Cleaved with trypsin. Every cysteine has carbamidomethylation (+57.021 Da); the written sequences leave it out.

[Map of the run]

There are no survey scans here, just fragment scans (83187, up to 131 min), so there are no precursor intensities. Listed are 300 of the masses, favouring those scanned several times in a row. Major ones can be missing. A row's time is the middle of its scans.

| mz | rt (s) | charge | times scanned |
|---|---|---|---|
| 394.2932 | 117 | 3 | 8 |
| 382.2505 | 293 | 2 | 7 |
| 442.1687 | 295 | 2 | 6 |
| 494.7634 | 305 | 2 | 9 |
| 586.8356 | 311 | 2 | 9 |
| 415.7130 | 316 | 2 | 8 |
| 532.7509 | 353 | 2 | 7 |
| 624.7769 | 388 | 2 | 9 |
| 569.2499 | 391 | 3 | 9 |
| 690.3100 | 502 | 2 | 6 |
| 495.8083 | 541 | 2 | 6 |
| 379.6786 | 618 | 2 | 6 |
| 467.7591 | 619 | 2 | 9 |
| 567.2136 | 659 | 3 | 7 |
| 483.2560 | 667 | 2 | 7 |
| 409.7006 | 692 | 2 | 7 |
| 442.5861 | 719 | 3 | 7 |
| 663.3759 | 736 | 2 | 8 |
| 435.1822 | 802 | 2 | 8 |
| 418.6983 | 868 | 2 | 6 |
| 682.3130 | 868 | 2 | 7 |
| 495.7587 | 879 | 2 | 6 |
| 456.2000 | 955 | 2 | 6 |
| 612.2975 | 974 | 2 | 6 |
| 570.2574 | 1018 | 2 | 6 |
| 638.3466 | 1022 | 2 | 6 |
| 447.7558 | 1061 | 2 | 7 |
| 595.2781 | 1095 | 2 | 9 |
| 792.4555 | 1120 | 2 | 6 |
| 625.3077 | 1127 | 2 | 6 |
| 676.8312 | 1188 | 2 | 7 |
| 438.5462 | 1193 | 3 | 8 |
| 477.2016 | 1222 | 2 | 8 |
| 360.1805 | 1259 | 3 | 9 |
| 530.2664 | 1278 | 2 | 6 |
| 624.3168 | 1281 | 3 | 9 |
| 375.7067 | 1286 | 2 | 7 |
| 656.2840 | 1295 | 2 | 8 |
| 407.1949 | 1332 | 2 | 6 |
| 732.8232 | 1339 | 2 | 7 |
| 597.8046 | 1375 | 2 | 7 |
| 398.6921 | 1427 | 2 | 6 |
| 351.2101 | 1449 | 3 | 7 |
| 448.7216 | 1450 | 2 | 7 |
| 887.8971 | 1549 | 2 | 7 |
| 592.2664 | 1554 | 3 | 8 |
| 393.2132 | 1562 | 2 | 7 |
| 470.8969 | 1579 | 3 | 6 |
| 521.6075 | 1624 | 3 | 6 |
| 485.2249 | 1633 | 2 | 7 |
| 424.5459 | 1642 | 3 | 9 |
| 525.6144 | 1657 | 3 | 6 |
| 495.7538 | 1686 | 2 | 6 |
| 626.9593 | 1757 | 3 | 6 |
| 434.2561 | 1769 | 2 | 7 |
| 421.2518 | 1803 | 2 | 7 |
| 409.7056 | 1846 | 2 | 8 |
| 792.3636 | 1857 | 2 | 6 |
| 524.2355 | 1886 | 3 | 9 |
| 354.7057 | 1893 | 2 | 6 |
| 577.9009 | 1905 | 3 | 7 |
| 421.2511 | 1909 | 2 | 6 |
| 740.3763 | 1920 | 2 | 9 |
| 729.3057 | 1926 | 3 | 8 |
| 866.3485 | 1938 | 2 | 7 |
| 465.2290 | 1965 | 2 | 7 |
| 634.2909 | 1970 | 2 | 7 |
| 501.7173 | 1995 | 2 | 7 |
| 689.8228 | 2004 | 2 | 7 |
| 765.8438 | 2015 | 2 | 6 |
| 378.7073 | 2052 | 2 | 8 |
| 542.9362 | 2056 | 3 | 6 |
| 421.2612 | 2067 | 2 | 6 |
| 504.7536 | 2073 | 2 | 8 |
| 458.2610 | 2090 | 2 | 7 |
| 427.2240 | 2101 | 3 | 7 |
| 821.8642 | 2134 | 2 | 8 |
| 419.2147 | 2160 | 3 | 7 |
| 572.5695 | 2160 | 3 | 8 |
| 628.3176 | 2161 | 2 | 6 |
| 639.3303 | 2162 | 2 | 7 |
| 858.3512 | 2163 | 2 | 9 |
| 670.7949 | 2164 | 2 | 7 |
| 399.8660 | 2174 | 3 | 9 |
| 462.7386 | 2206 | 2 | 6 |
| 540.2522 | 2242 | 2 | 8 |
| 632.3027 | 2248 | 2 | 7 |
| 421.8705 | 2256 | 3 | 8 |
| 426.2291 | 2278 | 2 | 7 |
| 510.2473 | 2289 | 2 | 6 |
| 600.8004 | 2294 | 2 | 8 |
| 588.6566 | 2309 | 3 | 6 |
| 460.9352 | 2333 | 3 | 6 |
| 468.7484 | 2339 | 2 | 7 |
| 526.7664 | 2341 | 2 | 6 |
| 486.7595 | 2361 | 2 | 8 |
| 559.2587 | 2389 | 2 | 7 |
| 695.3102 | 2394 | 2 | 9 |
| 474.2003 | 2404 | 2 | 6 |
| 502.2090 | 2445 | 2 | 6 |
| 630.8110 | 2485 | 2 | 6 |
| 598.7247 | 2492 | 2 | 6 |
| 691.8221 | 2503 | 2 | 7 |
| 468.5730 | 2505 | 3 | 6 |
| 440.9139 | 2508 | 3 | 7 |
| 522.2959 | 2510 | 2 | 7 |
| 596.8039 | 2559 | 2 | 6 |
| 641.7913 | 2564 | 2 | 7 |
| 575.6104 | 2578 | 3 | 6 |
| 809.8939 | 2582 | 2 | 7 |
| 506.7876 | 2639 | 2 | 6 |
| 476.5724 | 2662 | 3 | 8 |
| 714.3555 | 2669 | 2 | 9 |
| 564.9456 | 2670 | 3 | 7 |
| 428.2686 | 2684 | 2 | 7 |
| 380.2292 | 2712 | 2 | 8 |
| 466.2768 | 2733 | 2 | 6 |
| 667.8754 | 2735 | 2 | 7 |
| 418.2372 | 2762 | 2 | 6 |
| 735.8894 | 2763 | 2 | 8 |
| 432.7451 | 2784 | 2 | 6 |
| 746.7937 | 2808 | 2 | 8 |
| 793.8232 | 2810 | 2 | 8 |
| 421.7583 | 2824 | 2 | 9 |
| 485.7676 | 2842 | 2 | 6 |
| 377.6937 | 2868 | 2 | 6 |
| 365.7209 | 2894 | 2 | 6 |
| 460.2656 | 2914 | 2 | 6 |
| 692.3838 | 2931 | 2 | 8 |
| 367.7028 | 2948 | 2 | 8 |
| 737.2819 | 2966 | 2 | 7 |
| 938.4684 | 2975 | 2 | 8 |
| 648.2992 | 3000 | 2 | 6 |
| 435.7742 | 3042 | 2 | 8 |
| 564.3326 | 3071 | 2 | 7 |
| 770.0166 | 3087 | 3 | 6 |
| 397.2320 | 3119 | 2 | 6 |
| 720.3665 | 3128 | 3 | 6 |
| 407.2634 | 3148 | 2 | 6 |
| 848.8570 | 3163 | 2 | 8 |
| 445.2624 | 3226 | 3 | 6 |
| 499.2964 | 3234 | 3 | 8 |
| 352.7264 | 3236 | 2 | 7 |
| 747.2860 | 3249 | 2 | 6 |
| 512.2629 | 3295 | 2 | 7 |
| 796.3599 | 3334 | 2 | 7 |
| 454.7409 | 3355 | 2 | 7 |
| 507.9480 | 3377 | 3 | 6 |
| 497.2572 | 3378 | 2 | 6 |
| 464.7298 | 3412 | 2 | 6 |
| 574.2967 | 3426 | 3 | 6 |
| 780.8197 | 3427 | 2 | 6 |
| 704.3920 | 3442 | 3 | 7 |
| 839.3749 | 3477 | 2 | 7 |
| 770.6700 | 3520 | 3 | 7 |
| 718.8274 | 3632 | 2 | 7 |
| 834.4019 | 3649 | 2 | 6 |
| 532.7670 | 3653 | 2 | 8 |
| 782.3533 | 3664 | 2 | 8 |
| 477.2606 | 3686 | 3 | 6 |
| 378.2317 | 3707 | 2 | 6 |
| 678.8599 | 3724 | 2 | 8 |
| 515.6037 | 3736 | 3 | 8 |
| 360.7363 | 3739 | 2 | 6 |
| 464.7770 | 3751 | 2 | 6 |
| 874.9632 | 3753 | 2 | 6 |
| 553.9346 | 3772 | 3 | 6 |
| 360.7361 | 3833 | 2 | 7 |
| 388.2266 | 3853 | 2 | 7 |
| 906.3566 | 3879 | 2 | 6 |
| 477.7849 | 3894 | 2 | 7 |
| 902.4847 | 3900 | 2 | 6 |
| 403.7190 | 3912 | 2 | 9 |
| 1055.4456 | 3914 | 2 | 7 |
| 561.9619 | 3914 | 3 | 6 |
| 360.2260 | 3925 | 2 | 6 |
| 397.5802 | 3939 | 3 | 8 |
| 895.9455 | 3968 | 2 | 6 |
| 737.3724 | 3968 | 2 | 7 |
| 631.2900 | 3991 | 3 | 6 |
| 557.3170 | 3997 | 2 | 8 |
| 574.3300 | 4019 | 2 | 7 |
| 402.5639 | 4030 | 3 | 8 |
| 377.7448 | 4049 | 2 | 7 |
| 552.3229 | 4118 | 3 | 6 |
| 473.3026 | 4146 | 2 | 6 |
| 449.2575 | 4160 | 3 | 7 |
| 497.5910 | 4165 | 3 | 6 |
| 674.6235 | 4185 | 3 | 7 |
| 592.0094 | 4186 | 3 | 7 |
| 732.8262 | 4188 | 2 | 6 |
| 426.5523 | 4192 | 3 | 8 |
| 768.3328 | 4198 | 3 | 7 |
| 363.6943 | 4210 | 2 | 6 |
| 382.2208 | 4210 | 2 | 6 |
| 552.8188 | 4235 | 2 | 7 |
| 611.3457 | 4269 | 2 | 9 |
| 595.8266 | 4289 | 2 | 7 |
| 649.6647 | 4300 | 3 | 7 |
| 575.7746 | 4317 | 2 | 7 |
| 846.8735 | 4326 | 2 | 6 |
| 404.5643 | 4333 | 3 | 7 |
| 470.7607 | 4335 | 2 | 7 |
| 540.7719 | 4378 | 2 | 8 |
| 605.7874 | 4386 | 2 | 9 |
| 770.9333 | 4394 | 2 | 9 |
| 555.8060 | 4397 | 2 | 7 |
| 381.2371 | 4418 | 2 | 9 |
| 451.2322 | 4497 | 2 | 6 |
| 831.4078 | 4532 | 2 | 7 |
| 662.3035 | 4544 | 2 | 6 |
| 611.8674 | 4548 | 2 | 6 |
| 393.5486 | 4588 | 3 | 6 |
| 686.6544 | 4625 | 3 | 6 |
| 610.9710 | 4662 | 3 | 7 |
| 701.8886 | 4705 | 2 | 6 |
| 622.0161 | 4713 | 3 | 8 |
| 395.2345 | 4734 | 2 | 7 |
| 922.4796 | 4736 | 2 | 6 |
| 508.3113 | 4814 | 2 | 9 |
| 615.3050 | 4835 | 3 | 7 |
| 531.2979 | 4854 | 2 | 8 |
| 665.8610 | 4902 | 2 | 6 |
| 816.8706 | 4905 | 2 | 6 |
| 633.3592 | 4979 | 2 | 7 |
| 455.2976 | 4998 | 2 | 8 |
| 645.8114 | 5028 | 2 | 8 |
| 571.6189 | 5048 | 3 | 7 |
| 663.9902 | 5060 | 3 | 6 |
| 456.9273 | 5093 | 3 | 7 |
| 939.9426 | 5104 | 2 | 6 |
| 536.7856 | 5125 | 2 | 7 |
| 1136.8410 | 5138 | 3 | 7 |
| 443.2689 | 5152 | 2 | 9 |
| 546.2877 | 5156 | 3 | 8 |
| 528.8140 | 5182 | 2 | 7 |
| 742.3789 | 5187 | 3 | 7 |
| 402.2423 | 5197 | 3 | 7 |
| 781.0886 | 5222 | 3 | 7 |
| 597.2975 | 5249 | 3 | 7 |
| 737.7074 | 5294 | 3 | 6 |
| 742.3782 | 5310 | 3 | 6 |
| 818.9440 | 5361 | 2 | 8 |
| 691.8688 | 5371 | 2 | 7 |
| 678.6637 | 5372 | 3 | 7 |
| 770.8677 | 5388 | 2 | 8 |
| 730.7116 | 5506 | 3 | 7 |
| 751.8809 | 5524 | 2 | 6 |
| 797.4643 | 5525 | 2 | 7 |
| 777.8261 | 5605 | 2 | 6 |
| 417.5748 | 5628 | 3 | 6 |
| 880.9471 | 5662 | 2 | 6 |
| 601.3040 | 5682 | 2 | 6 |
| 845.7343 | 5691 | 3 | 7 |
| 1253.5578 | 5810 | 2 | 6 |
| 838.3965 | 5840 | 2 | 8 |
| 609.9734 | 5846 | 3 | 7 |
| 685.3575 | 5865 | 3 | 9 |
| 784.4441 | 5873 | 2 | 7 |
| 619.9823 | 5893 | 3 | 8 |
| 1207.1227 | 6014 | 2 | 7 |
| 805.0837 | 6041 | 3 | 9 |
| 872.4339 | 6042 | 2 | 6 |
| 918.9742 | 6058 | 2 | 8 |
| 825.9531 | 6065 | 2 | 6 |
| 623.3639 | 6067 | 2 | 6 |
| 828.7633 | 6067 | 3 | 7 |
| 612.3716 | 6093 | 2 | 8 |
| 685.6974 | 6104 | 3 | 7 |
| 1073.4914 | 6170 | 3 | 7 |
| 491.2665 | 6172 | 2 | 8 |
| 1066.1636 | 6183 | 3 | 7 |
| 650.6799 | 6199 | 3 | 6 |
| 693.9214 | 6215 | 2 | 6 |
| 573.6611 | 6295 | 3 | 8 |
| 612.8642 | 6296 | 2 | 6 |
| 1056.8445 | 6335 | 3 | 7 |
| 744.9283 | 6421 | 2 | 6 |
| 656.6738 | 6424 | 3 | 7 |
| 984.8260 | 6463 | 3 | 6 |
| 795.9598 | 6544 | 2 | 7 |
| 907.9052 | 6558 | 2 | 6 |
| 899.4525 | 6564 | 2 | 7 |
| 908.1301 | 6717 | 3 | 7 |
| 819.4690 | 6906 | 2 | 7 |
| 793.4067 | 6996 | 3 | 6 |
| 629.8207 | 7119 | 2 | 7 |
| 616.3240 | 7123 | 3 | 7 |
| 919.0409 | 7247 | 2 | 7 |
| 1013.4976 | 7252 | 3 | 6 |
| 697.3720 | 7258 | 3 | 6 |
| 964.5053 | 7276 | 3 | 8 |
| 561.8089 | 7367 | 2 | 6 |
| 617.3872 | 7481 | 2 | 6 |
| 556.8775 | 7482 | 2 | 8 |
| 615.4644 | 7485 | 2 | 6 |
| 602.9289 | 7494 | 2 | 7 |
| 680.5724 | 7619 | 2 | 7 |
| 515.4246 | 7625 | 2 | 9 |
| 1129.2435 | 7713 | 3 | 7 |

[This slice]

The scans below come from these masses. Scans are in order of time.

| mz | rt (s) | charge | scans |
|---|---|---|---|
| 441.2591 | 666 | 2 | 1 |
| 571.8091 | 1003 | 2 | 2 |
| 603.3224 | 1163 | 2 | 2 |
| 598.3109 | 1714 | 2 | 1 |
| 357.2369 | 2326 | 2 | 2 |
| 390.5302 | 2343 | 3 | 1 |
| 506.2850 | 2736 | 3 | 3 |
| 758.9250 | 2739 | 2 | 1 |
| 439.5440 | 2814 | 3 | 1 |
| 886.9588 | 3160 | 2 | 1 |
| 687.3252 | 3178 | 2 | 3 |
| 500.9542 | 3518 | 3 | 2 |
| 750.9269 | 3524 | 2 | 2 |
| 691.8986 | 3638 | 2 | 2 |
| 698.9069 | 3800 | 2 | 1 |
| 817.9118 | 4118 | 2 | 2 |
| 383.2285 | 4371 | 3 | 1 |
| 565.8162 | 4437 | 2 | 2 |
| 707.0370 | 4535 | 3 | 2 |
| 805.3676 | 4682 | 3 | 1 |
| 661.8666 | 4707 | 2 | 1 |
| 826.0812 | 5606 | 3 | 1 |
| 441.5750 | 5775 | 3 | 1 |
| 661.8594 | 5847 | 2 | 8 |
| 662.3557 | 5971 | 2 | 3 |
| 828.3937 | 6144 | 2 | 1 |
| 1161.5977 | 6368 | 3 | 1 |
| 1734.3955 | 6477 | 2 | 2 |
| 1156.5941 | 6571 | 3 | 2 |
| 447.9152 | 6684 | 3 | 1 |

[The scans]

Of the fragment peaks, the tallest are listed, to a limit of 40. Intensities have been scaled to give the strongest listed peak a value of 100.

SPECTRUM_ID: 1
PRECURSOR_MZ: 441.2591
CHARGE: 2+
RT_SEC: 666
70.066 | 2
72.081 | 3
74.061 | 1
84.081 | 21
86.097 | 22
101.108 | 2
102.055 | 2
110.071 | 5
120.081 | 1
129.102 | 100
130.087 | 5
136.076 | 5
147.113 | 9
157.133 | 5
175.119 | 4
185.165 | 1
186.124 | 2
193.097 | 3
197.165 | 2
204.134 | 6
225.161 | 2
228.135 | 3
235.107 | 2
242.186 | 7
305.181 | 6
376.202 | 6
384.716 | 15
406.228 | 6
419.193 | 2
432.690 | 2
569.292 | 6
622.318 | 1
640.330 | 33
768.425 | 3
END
Peaks accounted for: 147.113 (y1 +K) | 204.134 (y2 +G) | 305.181 (y3 +T) | 406.228 (y4 +T) | 569.292 (y5 +Y) | 640.330 (y6 +A) | 768.425 (y7 +K) | 384.716 (y7++) | 242.186 (b2 +LK) | 129.102 (y1-H2O) | 130.087 (y1-NH3) | 186.124 (y2-H2O) | 622.318 (y6-H2O) | 376.202 (y7-NH3++) | 225.161 (b2-NH3) | 235.107 (internal AY) | 74.061 (immonium T) | 84.081 (immonium K-NH3) | 86.097 (immonium L/I) | 101.108 (immonium K) | 136.076 (immonium Y)
Potential peptides:
1. LKAYTTGK	99%

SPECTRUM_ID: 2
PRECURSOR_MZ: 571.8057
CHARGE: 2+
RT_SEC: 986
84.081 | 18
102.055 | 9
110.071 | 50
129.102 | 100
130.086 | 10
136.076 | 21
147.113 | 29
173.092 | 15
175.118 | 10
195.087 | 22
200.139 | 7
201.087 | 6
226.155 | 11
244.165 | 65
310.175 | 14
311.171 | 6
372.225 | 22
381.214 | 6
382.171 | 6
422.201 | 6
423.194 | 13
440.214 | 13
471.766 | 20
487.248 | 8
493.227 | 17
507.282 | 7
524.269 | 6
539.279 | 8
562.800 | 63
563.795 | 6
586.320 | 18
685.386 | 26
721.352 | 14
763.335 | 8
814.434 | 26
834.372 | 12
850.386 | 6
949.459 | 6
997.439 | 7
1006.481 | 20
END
Peaks accounted for: no ion series assigned
Potential peptides: no reliable match

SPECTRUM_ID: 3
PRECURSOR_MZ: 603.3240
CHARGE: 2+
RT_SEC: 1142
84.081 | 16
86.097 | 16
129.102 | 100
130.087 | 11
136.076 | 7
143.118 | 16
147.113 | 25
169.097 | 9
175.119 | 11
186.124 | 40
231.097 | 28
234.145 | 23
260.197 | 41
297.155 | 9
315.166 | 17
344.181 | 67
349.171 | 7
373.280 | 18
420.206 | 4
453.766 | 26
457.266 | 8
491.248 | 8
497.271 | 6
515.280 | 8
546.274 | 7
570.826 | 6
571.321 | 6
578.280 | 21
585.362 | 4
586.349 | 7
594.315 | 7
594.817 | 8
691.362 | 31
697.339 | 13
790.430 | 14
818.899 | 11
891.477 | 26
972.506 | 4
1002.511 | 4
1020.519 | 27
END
Peaks accounted for: no ion series assigned
Potential peptides: unknown

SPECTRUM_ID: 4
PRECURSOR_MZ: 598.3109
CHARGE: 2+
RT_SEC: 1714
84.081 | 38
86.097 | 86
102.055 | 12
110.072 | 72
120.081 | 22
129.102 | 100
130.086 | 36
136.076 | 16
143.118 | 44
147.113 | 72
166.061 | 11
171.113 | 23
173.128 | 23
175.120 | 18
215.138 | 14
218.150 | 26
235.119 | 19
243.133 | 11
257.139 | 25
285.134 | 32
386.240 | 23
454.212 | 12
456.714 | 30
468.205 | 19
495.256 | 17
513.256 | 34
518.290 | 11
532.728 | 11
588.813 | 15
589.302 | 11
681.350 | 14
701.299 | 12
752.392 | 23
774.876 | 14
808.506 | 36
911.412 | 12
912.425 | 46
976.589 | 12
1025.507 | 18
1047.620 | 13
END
Peaks accounted for: 147.113 (y1 +K) | 518.290 (y4 +KQD) | 681.350 (y5 +Y) | 752.392 (y6 +A) | 912.425 (y7 +C) | 456.714 (y7++) | 1025.507 (y8 +I) | 513.256 (y8++) | 171.113 (b2 +GI) | 129.102 (y1-H2O) | 130.086 (y1-NH3) | 143.118 (a2) | 589.302 (precursor-H2O++) | 84.081 (immonium K-NH3) | 86.097 (immonium L/I) | 136.076 (immonium Y)
Potential peptides:
1. GIICAYKQDK	99%

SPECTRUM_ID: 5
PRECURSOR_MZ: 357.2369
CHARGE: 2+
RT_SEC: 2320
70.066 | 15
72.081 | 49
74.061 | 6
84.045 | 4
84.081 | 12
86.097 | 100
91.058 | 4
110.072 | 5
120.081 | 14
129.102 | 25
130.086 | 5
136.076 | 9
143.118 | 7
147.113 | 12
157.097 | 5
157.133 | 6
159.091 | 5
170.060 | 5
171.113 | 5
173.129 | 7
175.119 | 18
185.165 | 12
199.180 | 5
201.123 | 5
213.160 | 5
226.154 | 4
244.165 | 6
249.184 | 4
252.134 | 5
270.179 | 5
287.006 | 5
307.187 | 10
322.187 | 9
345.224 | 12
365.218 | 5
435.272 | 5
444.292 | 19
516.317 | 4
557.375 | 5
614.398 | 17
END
Peaks accounted for: 175.119 (y1 +R) | 345.224 (y3 +VA) | 444.292 (y4 +V) | 557.375 (y5 +I) | 614.398 (y6 +G) | 157.097 (b2 +VG) | 270.179 (b3 +I) | 129.102 (a2) | 143.118 (internal GI-CO) | 171.113 (internal GI) | 185.165 (internal IV-CO) | 213.160 (internal IV) | 72.081 (immonium V) | 86.097 (immonium L/I)
Potential peptides:
1. VGIVVAR	80%
2. VGLVIGR	15%
More than one sequence is compatible with the scan.

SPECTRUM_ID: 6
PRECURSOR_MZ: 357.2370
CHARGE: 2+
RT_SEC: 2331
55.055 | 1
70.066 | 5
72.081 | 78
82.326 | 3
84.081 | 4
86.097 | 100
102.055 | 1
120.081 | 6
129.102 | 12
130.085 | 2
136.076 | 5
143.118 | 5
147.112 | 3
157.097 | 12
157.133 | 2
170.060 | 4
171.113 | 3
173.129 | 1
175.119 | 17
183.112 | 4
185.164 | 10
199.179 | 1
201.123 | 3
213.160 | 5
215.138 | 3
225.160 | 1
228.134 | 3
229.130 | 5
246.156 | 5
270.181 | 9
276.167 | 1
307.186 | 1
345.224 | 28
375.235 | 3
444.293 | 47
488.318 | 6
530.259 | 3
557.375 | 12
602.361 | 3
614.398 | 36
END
Peaks accounted for: 175.119 (y1 +R) | 246.156 (y2 +A) | 345.224 (y3 +V) | 444.293 (y4 +V) | 557.375 (y5 +I) | 614.398 (y6 +G) | 157.097 (b2 +VG) | 270.181 (b3 +I) | 229.130 (y2-NH3) | 129.102 (a2) | 143.118 (internal GI-CO) | 171.113 (internal GI) | 185.164 (internal IV-CO) | 213.160 (internal IV) | 72.081 (immonium V) | 86.097 (immonium L/I)
Potential peptides:
1. VGIVVAR	99%

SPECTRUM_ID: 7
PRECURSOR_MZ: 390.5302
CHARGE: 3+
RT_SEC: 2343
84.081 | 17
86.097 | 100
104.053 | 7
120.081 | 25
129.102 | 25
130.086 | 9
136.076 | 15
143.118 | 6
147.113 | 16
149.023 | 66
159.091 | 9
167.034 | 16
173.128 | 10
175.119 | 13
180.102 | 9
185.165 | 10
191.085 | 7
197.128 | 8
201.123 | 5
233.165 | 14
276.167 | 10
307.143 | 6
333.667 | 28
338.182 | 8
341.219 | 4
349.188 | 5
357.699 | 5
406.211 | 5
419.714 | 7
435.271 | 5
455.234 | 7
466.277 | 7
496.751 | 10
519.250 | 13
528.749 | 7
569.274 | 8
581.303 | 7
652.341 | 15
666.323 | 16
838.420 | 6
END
Peaks accounted for: 175.119 (y1 +R) | 338.182 (y2 +Y) | 466.277 (y3 +K) | 581.303 (y4 +D) | 652.341 (y5 +A) | 838.420 (y6 +W) | 419.714 (y6++) | 455.234 (y7++ +A) | 528.749 (y8++ +M(ox)) | 496.751 (y8-CH4SO++) | 197.128 (b2-CH4SO) | 84.081 (immonium K-NH3) | 86.097 (immonium L/I) | 104.053 (immonium M) | 136.076 (immonium Y) | 159.091 (immonium W)
Potential peptides:
1. IM(ox)AWADKYR	99%

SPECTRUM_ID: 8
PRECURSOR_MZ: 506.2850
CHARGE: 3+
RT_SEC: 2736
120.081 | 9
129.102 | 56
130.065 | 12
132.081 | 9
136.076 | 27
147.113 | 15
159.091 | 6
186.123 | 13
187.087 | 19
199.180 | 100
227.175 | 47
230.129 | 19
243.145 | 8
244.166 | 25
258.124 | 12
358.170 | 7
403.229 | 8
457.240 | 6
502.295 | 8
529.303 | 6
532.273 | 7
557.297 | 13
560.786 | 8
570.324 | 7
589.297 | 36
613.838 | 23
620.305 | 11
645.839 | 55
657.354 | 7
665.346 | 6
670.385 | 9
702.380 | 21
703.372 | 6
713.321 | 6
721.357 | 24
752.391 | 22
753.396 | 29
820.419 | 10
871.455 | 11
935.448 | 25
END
Peaks accounted for: 147.113 (y1 +K) | 244.166 (y2 +P) | 620.305 (y5 +TM(ox)Q) | 721.357 (y6 +T) | 820.419 (y7 +V) | 935.448 (y8 +D) | 532.273 (y9++ +K) | 560.786 (y10++ +G) | 589.297 (y11++ +G) | 645.839 (y12++ +I) | 702.380 (y13++ +L) | 227.175 (b2 +IL) | 129.102 (y1-H2O) | 657.354 (y6-CH4SO) | 871.455 (y8-CH4SO) | 557.297 (y11-CH4SO++) | 613.838 (y12-CH4SO++) | 670.385 (y13-CH4SO++) | 199.180 (a2) | 186.123 (internal GK) | 243.145 (internal GGK) | 358.170 (internal GGKD)
Potential peptides:
1. ILIGGKDVTTM(ox)QPK	99%

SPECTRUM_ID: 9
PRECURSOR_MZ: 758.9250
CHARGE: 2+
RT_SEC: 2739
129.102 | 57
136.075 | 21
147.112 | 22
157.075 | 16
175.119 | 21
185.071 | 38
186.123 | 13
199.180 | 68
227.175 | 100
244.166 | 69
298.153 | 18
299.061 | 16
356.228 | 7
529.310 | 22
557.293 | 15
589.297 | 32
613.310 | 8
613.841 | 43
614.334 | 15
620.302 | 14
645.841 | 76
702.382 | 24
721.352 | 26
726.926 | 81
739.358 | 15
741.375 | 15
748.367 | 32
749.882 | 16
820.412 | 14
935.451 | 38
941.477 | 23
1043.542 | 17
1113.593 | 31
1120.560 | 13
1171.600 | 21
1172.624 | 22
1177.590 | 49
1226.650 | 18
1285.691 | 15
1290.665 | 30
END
Same neutral mass as scan 8, in a different charge state and at about the same time. Shared peaks include scan 8's y2, y5, y6, y7, y8, y11++, y12++ and y13++.
Peaks accounted for: 147.112 (y1 +K) | 244.166 (y2 +P) | 620.302 (y5 +TM(ox)Q) | 721.352 (y6 +T) | 820.412 (y7 +V) | 935.451 (y8 +D) | 1120.560 (y10 +GK) | 1177.590 (y11 +G) | 589.297 (y11++) | 1290.665 (y12 +I) | 645.841 (y12++) | 702.382 (y13++ +L) | 227.175 (b2 +IL) | 129.102 (y1-H2O) | 1113.593 (y11-CH4SO) | 613.841 (y12-CH4SO++) | 199.180 (a2) | 726.926 (precursor-CH4SO++) | 186.123 (internal GK) | 356.228 (internal IGGK)
Potential peptides:
1. ILIGGKDVTTM(ox)QPK	99%

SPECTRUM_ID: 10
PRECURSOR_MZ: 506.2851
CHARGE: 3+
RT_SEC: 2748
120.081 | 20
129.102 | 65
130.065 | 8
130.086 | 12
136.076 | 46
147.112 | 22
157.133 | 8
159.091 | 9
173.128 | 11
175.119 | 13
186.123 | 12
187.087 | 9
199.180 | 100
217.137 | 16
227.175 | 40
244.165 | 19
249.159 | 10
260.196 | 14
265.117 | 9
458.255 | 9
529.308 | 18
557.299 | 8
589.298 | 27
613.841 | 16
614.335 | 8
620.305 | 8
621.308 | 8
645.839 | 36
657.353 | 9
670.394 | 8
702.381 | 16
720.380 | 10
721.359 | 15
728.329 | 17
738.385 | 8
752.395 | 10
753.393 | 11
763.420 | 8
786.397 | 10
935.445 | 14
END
Same precursor as scan 8 and at about the same time. Shared peaks include that scan's y1, y2, y5, y6, y8, y11++, y12++ and y13++.
Peaks accounted for: 147.112 (y1 +K) | 244.165 (y2 +P) | 620.305 (y5 +TM(ox)Q) | 721.359 (y6 +T) | 935.445 (y8 +DV) | 589.298 (y11++ +GGK) | 645.839 (y12++ +I) | 702.381 (y13++ +L) | 227.175 (b2 +IL) | 129.102 (y1-H2O) | 130.086 (y1-NH3) | 657.353 (y6-CH4SO) | 557.299 (y11-CH4SO++) | 613.841 (y12-CH4SO++) | 199.180 (a2) | 186.123 (internal GK)
Potential peptides:
1. ILIGGKDVTTM(ox)QPK	99%

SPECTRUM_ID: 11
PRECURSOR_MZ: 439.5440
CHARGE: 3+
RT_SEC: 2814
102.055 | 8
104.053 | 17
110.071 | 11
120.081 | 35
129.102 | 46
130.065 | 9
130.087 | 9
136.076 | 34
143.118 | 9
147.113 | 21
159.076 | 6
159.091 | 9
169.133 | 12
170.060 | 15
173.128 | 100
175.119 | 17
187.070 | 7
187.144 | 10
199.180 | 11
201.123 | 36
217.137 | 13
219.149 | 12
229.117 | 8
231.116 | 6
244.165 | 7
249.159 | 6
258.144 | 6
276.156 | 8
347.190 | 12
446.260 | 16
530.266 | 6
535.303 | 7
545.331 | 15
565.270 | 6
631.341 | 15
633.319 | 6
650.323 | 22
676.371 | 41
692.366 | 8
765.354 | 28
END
Peaks accounted for: 147.113 (y1 +K) | 276.156 (y2 +E) | 347.190 (y3 +A) | 446.260 (y4 +V) | 530.266 (y10++) | 129.102 (y1-H2O) | 130.087 (y1-NH3) | 258.144 (y2-H2O) | 102.055 (immonium E)
Potential peptides:
1. PCSDPNLSVAEK	85%

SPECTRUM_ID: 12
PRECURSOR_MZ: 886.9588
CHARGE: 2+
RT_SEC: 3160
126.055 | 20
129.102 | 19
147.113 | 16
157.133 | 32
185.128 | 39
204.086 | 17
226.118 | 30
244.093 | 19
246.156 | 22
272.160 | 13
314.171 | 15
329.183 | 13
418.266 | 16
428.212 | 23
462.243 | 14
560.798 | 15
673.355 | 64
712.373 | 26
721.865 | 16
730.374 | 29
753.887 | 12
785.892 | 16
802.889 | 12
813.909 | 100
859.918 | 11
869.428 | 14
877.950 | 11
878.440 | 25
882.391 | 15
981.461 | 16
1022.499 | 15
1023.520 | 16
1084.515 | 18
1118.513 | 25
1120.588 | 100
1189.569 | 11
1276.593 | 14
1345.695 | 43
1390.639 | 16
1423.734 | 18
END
Peaks accounted for: 147.113 (y1 +K) | 418.266 (y4 +GTL) | 1120.588 (y10) | 560.798 (y10++) | 1345.695 (y12 +PQ) | 673.355 (y12++) | 730.374 (y13++ +N) | 185.128 (b2 +AL) | 314.171 (b3 +E) | 428.212 (b4 +N) | 813.909 (b15++) | 129.102 (y1-H2O) | 721.865 (y13-NH3++) | 785.892 (y14-H2O++) | 869.428 (b8-H2O) | 157.133 (a2) | 877.950 (precursor-H2O++) | 878.440 (precursor-NH3++) | 226.118 (internal PQ) | 244.093 (internal EN) | 272.160 (internal GTL)
Potential peptides:
1. ALENPQPHPGWQGTLK	90%

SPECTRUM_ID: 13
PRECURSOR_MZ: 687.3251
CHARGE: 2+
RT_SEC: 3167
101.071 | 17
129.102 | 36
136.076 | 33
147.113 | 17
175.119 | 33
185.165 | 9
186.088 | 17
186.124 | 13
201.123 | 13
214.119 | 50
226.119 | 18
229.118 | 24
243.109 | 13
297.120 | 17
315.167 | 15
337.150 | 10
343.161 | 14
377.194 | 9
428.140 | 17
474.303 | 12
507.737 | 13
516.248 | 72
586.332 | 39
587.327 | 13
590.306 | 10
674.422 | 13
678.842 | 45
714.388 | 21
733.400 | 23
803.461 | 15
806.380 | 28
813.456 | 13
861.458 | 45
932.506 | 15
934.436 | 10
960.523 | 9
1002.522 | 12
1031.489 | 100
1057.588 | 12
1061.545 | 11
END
Peaks accounted for: no ion series assigned
Potential peptides: no reliable match

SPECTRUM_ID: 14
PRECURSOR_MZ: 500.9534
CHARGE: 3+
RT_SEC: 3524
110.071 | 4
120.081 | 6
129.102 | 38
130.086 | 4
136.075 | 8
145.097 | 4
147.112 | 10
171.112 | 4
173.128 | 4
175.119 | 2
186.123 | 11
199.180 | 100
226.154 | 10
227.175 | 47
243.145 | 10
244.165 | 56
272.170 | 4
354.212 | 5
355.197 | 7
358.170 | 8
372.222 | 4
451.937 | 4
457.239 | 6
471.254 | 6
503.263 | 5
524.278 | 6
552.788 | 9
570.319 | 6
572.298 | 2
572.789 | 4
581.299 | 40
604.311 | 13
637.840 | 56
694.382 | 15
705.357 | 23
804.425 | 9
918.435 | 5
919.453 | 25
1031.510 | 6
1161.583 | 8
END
Relative to scan 8, this peptide measures about 15.99 Da lighter. Recurring here: scan 8's b2, y1 and y2. Shifted by that mass, divided by the ion's charge: scan 8's y5 to 604.311, y6 to 705.357, y7 to 804.425, y8 to 919.453, y9++ to 524.278.
Peaks accounted for: 147.112 (y1 +K) | 244.165 (y2 +P) | 372.222 (y3 +Q) | 503.263 (y4 +M) | 604.311 (y5 +T) | 705.357 (y6 +T) | 804.425 (y7 +V) | 919.453 (y8 +D) | 524.278 (y9++ +K) | 552.788 (y10++ +G) | 1161.583 (y11 +G) | 581.299 (y11++) | 637.840 (y12++ +I) | 694.382 (y13++ +L) | 227.175 (b2 +IL) | 129.102 (y1-H2O) | 130.086 (y1-NH3) | 226.154 (y2-H2O) | 354.212 (y3-H2O) | 355.197 (y3-NH3) | 572.298 (y11-H2O++) | 572.789 (y11-NH3++) | 199.180 (a2) | 171.112 (internal IG) | 186.123 (internal GK) | 243.145 (internal GGK) | 358.170 (internal GGKD)
Potential peptides:
1. ILIGGKDVTTMQPK	99%

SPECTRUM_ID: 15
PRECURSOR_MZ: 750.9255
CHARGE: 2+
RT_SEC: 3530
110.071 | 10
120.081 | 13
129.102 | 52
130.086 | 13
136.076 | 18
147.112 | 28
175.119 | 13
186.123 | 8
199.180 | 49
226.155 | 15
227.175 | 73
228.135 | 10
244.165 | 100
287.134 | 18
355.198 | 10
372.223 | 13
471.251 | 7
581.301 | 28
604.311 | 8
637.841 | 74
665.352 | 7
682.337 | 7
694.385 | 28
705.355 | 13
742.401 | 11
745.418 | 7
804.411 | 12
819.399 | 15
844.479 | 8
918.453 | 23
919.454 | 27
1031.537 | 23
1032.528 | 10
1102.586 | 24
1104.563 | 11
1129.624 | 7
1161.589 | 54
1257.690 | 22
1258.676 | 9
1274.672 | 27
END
The same neutral mass as scan 14, at another charge and at about the same time. Recurring here: scan 14's y3, y5, y6, y8, y11, y11++, y12++ and y13++.
Peaks accounted for: 147.112 (y1 +K) | 244.165 (y2 +P) | 372.223 (y3 +Q) | 604.311 (y5 +TM) | 705.355 (y6 +T) | 919.454 (y8 +DV) | 1104.563 (y10 +GK) | 1161.589 (y11 +G) | 581.301 (y11++) | 1274.672 (y12 +I) | 637.841 (y12++) | 694.385 (y13++ +L) | 227.175 (b2 +IL) | 1129.624 (b11) | 1257.690 (b12 +Q) | 129.102 (y1-H2O) | 130.086 (y1-NH3) | 226.155 (y2-H2O) | 355.198 (y3-NH3) | 199.180 (a2) | 186.123 (internal GK) | 228.135 (internal IGG)
Potential peptides:
1. ILIGGKDVTTMQPK	99%

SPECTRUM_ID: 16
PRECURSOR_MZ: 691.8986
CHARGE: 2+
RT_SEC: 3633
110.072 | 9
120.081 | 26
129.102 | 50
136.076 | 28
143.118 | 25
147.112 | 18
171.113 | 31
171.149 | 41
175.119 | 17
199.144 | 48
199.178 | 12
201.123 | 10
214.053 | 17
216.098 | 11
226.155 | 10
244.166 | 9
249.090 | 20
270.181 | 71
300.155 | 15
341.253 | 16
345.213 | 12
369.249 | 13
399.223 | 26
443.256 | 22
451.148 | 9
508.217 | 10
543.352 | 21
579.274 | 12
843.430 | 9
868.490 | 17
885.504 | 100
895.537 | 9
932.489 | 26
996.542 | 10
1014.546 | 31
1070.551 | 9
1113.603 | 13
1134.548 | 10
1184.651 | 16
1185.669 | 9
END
Peaks accounted for: 147.112 (y1 +K) | 543.352 (y5) | 885.504 (y9) | 443.256 (y9++) | 1014.546 (y10 +E) | 1184.651 (y12 +AV) | 199.144 (b2 +VV) | 270.181 (b3 +A) | 369.249 (b4 +V) | 129.102 (y1-H2O) | 996.542 (y10-H2O) | 171.149 (a2) | 341.253 (a4) | 143.118 (internal VA-CO) | 171.113 (internal VA) | 201.123 (internal LS) | 300.155 (internal AVE) | 399.223 (internal VAVE)
Potential peptides:
1. VVAVEPASSPVLSK	90%

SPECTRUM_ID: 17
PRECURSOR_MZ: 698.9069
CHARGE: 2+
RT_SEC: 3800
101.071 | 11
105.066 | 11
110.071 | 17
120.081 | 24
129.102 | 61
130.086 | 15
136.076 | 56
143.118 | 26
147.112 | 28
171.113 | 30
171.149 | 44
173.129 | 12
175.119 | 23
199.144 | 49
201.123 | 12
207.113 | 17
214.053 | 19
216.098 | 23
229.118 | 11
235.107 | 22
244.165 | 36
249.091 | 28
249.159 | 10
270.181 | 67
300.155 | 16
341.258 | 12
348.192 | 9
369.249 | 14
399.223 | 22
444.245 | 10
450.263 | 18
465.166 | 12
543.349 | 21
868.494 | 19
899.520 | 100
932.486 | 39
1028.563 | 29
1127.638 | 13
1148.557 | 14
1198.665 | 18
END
Peaks accounted for: no ion series assigned
Potential peptides: no reliable match

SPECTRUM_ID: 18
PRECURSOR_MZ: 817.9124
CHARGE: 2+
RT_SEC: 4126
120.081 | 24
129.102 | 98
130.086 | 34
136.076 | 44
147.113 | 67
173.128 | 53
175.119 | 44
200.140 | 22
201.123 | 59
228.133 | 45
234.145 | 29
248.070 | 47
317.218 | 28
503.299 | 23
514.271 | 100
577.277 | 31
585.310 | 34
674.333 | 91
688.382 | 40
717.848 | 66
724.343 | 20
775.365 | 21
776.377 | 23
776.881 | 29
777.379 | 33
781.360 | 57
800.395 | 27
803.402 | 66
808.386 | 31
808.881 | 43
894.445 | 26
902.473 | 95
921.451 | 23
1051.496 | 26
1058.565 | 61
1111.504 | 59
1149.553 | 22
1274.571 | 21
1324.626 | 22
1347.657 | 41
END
Peaks accounted for: 147.113 (y1 +K) | 234.145 (y2 +S) | 921.451 (y8) | 1149.553 (y10 +DI) | 1347.657 (y12 +PT) | 674.333 (y12++) | 717.848 (y13++ +S) | 201.123 (b2 +SL) | 129.102 (y1-H2O) | 130.086 (y1-NH3) | 173.128 (a2)
Potential peptides:
1. SLSPTDIEDLSKDSK	90%

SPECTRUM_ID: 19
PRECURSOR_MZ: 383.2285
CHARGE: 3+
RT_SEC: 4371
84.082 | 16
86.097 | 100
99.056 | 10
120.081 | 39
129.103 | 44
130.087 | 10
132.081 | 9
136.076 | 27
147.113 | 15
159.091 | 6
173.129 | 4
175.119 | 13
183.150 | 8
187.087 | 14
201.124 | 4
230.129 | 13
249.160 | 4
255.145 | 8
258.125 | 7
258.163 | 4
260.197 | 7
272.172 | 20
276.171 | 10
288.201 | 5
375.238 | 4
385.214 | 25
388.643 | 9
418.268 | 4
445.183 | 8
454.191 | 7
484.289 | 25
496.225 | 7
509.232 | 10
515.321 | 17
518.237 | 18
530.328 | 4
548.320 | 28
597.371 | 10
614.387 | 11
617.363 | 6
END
Peaks accounted for: 147.113 (y1 +K) | 260.197 (y2 +I) | 418.268 (y4 +SA) | 515.321 (y5 +P) | 258.163 (y5++) | 614.387 (y6 +V) | 258.125 (b2 +AW) | 129.103 (y1-H2O) | 130.087 (y1-NH3) | 201.124 (y4-NH3++) | 249.160 (y5-H2O++) | 230.129 (a2) | 276.171 (internal FK) | 375.238 (internal FKV) | 84.082 (immonium K-NH3) | 86.097 (immonium L/I) | 120.081 (immonium F) | 159.091 (immonium W)
Potential peptides:
1. AWFKVPSAIK via the M+1 peak	99%

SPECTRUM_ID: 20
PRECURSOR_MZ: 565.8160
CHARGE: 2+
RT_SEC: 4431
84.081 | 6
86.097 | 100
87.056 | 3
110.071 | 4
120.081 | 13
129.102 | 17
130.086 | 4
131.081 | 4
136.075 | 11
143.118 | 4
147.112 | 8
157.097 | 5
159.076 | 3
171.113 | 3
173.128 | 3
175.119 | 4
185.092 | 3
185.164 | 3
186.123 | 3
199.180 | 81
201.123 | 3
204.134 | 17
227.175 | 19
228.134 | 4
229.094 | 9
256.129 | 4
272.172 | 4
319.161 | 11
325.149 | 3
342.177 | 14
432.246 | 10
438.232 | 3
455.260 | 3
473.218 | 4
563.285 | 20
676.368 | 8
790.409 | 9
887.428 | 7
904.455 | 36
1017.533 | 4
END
Peaks accounted for: 147.112 (y1 +K) | 204.134 (y2 +G) | 319.161 (y3 +D) | 432.246 (y4 +L) | 563.285 (y5 +M) | 676.368 (y6 +I) | 790.409 (y7 +N) | 904.455 (y8 +N) | 1017.533 (y9 +I) | 227.175 (b2 +LI) | 455.260 (b4 +NN) | 129.102 (y1-H2O) | 130.086 (y1-NH3) | 186.123 (y2-H2O) | 887.428 (y8-NH3) | 438.232 (b4-NH3) | 199.180 (a2) | 228.134 (internal IN) | 229.094 (internal NN) | 342.177 (internal INN) | 473.218 (internal NNIM) | 84.081 (immonium K-NH3) | 86.097 (immonium L/I) | 87.056 (immonium N)
Potential peptides:
1. LINNIMLDGK	99%

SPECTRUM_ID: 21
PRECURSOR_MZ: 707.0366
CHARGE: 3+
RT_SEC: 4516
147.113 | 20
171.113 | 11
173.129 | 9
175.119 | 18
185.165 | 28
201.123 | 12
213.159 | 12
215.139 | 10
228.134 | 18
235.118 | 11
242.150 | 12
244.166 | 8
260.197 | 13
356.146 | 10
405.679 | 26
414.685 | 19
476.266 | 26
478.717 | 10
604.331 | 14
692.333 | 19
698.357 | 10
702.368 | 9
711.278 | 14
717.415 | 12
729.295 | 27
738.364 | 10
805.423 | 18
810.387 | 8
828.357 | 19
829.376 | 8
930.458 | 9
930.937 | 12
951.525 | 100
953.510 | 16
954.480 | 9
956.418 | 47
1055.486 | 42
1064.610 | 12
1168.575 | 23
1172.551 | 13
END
Peaks accounted for: 147.113 (y1 +K) | 260.197 (y2 +I) | 604.331 (y5 +TNE) | 717.415 (y6 +I) | 951.525 (y8 +PH) | 476.266 (y8++) | 1064.610 (y9 +I) | 729.295 (b8) | 828.357 (b9 +V) | 414.685 (b9++) | 956.418 (b10 +Q) | 478.717 (b10++) | 1055.486 (b11 +V) | 1168.575 (b12 +I) | 930.458 (b18++) | 711.278 (b8-H2O) | 356.146 (b8-H2O++) | 405.679 (b9-H2O++) | 173.129 (internal TV-CO) | 185.165 (internal VI-CO) | 201.123 (internal TV) | 213.159 (internal VI) | 215.139 (internal IT) | 228.134 (internal VQ) | 235.118 (internal PH) | 692.333 (internal PHITNE)
Potential peptides:
1. HGDFGGGTVQVIPHITNEIK	90%

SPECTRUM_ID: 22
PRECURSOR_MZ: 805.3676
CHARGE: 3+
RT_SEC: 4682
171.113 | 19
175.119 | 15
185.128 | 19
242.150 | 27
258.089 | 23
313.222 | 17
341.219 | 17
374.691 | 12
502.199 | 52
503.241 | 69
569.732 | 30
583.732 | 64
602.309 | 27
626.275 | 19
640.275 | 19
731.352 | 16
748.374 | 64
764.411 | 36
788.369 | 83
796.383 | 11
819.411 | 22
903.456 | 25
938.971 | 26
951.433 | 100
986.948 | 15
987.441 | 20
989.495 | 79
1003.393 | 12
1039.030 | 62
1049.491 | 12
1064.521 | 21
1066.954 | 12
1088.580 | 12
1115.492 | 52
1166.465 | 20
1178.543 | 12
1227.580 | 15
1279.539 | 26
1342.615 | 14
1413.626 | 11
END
Peaks accounted for: 175.119 (y1 +R) | 503.241 (y4 +PCA) | 602.309 (y5 +V) | 731.352 (y6 +E) | 788.369 (y7 +G) | 951.433 (y8 +Y) | 1064.521 (y9 +I) | 1227.580 (y10 +Y) | 1342.615 (y11 +D) | 986.948 (y17++) | 1066.954 (y18++ +C) | 1115.492 (y19++ +P) | 185.128 (b2 +AI) | 987.441 (y17++ isotope)
Potential peptides:
1. AIPCYGTTHADYIYGEVPCAR	99%

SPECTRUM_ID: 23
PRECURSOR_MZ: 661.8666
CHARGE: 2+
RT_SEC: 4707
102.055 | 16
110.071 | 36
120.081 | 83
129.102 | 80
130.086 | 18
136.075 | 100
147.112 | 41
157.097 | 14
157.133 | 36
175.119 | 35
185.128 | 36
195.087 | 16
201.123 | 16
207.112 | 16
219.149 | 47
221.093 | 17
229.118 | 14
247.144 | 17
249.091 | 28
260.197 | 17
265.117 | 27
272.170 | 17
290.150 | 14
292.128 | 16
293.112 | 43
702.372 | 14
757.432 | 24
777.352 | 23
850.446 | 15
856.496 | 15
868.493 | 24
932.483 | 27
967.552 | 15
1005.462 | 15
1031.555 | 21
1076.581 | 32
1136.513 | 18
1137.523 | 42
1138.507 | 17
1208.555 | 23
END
Peaks accounted for: 175.119 (y1 +R) | 757.432 (y6) | 856.496 (y7 +V) | 1076.581 (y9 +GY) | 247.144 (b2 +FV) | 219.149 (a2) | 120.081 (immonium F) | 136.075 (immonium Y)
Potential peptides:
1. FVGYVNVIQQR	55%

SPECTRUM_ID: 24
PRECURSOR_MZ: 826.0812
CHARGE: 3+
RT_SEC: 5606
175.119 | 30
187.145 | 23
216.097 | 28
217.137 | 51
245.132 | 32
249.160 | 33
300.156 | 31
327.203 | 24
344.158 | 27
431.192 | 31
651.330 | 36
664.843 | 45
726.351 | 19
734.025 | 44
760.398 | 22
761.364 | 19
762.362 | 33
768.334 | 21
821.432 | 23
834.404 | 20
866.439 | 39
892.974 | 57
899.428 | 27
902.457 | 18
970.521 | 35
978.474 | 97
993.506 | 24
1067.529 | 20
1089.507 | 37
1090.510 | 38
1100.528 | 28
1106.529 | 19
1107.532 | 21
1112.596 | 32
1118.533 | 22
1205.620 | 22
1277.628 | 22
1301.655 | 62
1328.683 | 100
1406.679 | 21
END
Peaks accounted for: 175.119 (y1 +R) | 760.398 (y7) | 1118.533 (y10 +TEQ) | 1328.683 (y12 +PL) | 664.843 (y12++) | 821.432 (y15++ +VDV) | 993.506 (y18++ +TGW) | 216.097 (b2 +TN) | 344.158 (b3 +Q) | 1100.528 (y10-H2O)
Potential peptides:
1. TNQFTGWVDVPLTEQGEAEAKR	90%

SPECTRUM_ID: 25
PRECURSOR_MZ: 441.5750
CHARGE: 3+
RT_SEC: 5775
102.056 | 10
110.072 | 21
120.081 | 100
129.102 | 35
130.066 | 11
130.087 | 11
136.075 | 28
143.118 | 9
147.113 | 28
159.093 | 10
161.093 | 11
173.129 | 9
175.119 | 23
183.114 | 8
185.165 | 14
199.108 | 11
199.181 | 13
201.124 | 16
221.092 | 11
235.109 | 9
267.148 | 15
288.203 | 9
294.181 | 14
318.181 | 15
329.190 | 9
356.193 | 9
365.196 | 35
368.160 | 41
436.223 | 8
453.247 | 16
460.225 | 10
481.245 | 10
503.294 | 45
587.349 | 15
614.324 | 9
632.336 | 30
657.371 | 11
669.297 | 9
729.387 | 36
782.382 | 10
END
Peaks accounted for: 175.119 (y1 +R) | 288.203 (y2 +I) | 503.294 (y4 +SQ) | 632.336 (y5 +E) | 729.387 (y6 +P) | 365.196 (y6++) | 221.092 (b2 +YG) | 368.160 (b3 +F) | 481.245 (b4 +L) | 614.324 (y5-H2O) | 356.193 (y6-H2O++) | 453.247 (a4) | 318.181 (internal GFL) | 102.056 (immonium E) | 120.081 (immonium F) | 136.075 (immonium Y)
Potential peptides:
1. YGFLLPESQIR	99%

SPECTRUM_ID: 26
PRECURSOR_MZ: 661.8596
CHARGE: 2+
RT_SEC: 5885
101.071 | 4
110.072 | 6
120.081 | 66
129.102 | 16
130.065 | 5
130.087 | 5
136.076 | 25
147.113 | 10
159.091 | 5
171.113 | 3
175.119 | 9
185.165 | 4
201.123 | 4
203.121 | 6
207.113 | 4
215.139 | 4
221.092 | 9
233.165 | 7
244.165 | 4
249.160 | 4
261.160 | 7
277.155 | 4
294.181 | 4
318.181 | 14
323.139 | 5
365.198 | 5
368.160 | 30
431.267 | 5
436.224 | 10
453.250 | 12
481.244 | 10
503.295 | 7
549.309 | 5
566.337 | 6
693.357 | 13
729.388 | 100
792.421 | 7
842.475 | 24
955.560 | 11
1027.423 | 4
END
The same neutral mass as scan 25, in a different charge state, but 2 min later. Recurring here: scan 25's b2, b3, b4, y1, y4, y6 and y6++.
Peaks accounted for: 175.119 (y1 +R) | 503.295 (y4 +SQI) | 729.388 (y6 +PE) | 365.198 (y6++) | 842.475 (y7 +L) | 955.560 (y8 +L) | 221.092 (b2 +YG) | 368.160 (b3 +F) | 481.244 (b4 +L) | 453.250 (a4) | 233.165 (internal FL-CO) | 261.160 (internal FL) | 318.181 (internal GFL) | 431.267 (internal GFLL) | 101.071 (immonium Q) | 120.081 (immonium F) | 136.076 (immonium Y)
Potential peptides:
1. YGFLLPESQIR	99%

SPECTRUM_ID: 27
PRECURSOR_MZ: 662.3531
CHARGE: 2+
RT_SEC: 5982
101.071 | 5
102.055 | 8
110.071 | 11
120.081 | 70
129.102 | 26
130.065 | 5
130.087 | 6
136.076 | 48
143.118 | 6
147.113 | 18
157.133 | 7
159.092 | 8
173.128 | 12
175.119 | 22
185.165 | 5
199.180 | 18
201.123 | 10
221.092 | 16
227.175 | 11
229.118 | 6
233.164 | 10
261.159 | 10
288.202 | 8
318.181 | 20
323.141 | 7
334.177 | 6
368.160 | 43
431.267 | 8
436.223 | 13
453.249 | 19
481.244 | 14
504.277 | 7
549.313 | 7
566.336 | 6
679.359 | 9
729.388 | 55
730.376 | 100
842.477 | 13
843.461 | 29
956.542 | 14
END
Relative to scan 26, this peptide measures about 0.99 Da heavier. Recurring here: scan 26's b2, b3, b4 and y1. Moved by the same mass: scan 26's y4 to 504.277, y6 to 730.376, y7 to 843.461, y8 to 956.542.
Peaks accounted for: 175.119 (y1 +R) | 288.202 (y2 +I) | 504.277 (y4 +SQ(deam)) | 730.376 (y6 +PE) | 843.461 (y7 +L) | 956.542 (y8 +L) | 221.092 (b2 +YG) | 368.160 (b3 +F) | 481.244 (b4 +L) | 453.249 (a4) | 199.180 (internal LL-CO) | 227.175 (internal LL) | 233.164 (internal FL-CO) | 261.159 (internal FL) | 318.181 (internal GFL) | 431.267 (internal GFLL) | 102.055 (immonium E) | 120.081 (immonium F) | 136.076 (immonium Y)
Potential peptides:
1. YGFLLPESQ(deam)IR	95%

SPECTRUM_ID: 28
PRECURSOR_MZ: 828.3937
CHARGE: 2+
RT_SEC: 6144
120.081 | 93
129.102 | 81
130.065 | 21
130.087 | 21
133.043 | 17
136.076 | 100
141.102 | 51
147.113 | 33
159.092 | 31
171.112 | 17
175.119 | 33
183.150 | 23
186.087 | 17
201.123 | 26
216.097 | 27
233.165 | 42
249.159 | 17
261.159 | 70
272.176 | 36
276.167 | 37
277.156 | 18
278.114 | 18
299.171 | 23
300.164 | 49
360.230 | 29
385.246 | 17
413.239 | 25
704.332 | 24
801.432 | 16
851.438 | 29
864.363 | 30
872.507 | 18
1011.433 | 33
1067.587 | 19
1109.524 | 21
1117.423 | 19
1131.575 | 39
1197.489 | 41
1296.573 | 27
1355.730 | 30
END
Peaks accounted for: 175.119 (y1 +R) | 276.167 (y2 +T) | 704.332 (y7) | 864.363 (y8 +C) | 1011.433 (y9 +F) | 1197.489 (y11 +DA) | 1296.573 (y12 +V) | 261.159 (b2 +LF) | 360.230 (b3 +V) | 233.165 (a2) | 120.081 (immonium F) | 133.043 (immonium C(cam))
Potential peptides:
1. LFVVDAFCGANADTR	99%

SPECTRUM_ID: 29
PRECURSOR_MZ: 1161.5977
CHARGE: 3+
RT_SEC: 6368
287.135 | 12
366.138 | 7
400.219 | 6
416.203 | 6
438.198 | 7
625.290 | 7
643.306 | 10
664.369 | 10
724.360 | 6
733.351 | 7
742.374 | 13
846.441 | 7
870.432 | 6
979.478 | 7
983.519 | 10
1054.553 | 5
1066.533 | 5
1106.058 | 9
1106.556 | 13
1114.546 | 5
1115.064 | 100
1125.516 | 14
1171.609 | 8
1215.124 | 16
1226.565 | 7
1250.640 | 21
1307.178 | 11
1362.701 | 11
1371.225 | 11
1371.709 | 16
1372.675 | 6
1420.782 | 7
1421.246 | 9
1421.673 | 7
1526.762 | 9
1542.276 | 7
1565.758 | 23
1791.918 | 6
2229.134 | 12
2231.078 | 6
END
Peaks accounted for: 1125.516 (y9) | 1226.565 (y10 +T) | 1565.758 (y13 +PNK) | 1791.918 (y15 +IL) | 1066.533 (y19++) | 2229.134 (y20 +P) | 1115.064 (y20++) | 1171.609 (y21++ +L) | 1215.124 (y22++ +S) | 1250.640 (y23++ +A) | 1307.178 (y24++ +L) | 1371.225 (y25++ +Q) | 1542.276 (y29++) | 287.135 (b3 +SAQ) | 400.219 (b4 +L) | 643.306 (b7 +GDA) | 742.374 (b8 +V) | 870.432 (b9 +Q) | 983.519 (b10 +L) | 1054.553 (b11 +A) | 416.203 (y3-H2O) | 1106.058 (y20-H2O++) | 1106.556 (y20-NH3++) | 1362.701 (y25-NH3++) | 625.290 (b7-H2O) | 724.360 (b8-H2O) | 438.198 (internal PPAGD)
Potential peptides:
1. SAQLGDAVQLASLPPAGDILPNKTPCYITGW(ox)GR	30%
2. SAQLGDAVQLASLPPAGDILPNKTP(ox)CYITGWGR	5%
These differ only in where the modification sits.

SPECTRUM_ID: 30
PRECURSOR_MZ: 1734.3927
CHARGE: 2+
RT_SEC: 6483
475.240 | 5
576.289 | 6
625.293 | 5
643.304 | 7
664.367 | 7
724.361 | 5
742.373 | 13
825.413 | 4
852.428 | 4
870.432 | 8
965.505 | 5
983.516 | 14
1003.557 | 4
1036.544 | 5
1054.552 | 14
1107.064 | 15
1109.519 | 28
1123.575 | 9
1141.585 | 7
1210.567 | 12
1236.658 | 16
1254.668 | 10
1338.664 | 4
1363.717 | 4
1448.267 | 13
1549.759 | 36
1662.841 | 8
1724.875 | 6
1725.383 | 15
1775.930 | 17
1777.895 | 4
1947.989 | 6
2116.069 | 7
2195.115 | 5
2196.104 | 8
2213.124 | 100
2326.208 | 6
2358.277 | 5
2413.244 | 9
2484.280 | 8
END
Peaks accounted for: 475.240 (y4) | 576.289 (y5 +T) | 852.428 (y7 +YI) | 1109.519 (y9 +PC) | 1210.567 (y10 +T) | 1338.664 (y11 +K) | 1549.759 (y13 +PN) | 1662.841 (y14 +L) | 1775.930 (y15 +I) | 1947.989 (y17 +GD) | 2116.069 (y19 +PA) | 2213.124 (y20 +P) | 1107.064 (y20++) | 2326.208 (y21 +L) | 2413.244 (y22 +S) | 2484.280 (y23 +A) | 1448.267 (y27++) | 643.304 (b7) | 742.373 (b8 +V) | 870.432 (b9 +Q) | 983.516 (b10 +L) | 1054.552 (b11 +A) | 1141.585 (b12 +S) | 1254.668 (b13 +L) | 2358.277 (b24) | 2195.115 (y20-H2O) | 2196.104 (y20-NH3) | 625.293 (b7-H2O) | 724.361 (b8-H2O) | 965.505 (b10-H2O) | 1036.544 (b11-H2O) | 1123.575 (b12-H2O) | 1236.658 (b13-H2O) | 1724.875 (precursor-H2O++) | 1725.383 (precursor-NH3++)
Potential peptides:
1. SAQLGDAVQLASLPPAGDILPNKTPCYITGWGR via the M+1 peak	99%

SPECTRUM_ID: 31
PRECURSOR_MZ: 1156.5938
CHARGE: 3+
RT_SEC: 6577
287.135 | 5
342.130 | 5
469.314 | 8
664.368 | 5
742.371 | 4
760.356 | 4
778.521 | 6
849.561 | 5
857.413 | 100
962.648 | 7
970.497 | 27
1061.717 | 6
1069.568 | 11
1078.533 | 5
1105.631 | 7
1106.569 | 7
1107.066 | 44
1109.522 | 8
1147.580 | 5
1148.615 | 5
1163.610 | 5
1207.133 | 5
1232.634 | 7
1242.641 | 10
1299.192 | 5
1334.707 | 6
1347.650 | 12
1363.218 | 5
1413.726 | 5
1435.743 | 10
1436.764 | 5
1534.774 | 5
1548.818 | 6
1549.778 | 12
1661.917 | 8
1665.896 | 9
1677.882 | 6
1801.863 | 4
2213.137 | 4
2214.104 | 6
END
Peaks accounted for: 1109.522 (y9) | 1549.778 (y13) | 2213.137 (y20) | 1107.066 (y20++) | 1163.610 (y21++ +L) | 1207.133 (y22++ +S) | 1242.641 (y23++ +A) | 1299.192 (y24++ +L) | 1363.218 (y25++ +Q) | 287.135 (b3 +SAQ) | 742.371 (b8) | 1334.707 (b14-NH3)
Potential peptides:
1. SAQLGDAVQLASLPPAGDILPNKTPCYITGWGR via the M+1 peak	65%
2. SAQLGDAVQ(deam)LASLPPAGDILPNKTPCYITGWGR	20%
The 1 Da shift has two readings: isotope or deamidation.

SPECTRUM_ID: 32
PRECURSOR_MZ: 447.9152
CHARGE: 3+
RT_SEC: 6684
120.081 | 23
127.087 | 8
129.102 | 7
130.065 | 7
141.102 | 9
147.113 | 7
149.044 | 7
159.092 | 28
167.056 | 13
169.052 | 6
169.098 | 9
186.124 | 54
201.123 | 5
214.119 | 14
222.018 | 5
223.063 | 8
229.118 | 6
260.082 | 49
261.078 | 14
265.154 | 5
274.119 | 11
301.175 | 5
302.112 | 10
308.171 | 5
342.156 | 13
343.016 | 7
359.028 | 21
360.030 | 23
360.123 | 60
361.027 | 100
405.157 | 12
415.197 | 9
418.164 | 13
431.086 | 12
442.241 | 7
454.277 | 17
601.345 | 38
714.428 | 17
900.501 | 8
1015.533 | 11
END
Peaks accounted for: 147.113 (y1 +K) | 454.277 (y4 +GHI) | 601.345 (y5 +F) | 301.175 (y5++) | 714.428 (y6 +L) | 900.501 (y7 +W) | 1015.533 (y8 +D) | 214.119 (b2 +NV) | 129.102 (y1-H2O) | 186.124 (a2) | 442.241 (precursor-NH3+++) | 308.171 (internal GHI) | 342.156 (internal FGH) | 415.197 (internal IDW) | 120.081 (immonium F) | 159.092 (immonium W)
Potential peptides:
1. NVIDWLFGHIK	99%

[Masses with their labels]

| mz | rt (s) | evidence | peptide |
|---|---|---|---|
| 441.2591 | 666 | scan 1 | LKAYTTGK |
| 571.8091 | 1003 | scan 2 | unassigned |
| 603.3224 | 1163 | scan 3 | unassigned |
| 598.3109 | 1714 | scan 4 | GIICAYKQDK |
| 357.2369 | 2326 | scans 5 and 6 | VGIVVAR |
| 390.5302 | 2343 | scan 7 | IM(ox)AWADKYR |
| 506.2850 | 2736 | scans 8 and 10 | ILIGGKDVTTM(ox)QPK |
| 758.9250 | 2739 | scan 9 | ILIGGKDVTTM(ox)QPK |
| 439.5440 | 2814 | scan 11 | PCSDPNLSVAEK |
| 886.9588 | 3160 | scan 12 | ALENPQPHPGWQGTLK |
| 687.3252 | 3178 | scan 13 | unassigned |
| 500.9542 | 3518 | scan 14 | ILIGGKDVTTMQPK |
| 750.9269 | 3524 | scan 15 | ILIGGKDVTTMQPK |
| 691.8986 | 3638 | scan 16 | VVAVEPASSPVLSK |
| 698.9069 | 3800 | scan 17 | unassigned |
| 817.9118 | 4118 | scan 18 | SLSPTDIEDLSKDSK |
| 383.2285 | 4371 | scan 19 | AWFKVPSAIK via the M+1 peak |
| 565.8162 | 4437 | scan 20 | LINNIMLDGK |
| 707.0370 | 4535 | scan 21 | HGDFGGGTVQVIPHITNEIK |
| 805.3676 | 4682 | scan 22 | AIPCYGTTHADYIYGEVPCAR |
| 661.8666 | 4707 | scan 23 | FVGYVNVIQQR (uncertain) |
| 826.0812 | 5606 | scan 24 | TNQFTGWVDVPLTEQGEAEAKR |
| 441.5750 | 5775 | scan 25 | YGFLLPESQIR |
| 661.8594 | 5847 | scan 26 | YGFLLPESQIR |
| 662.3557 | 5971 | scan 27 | YGFLLPESQ(deam)IR |
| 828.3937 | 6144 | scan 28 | LFVVDAFCGANADTR |
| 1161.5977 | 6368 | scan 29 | SAQLGDAVQLASLPPAGDILPNKTPCYITGW(ox)GR (only a guess) |
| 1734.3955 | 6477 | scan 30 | SAQLGDAVQLASLPPAGDILPNKTPCYITGWGR via the M+1 peak |
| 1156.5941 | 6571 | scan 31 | SAQLGDAVQLASLPPAGDILPNKTPCYITGWGR via the M+1 peak (uncertain) |
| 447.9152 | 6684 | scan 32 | NVIDWLFGHIK |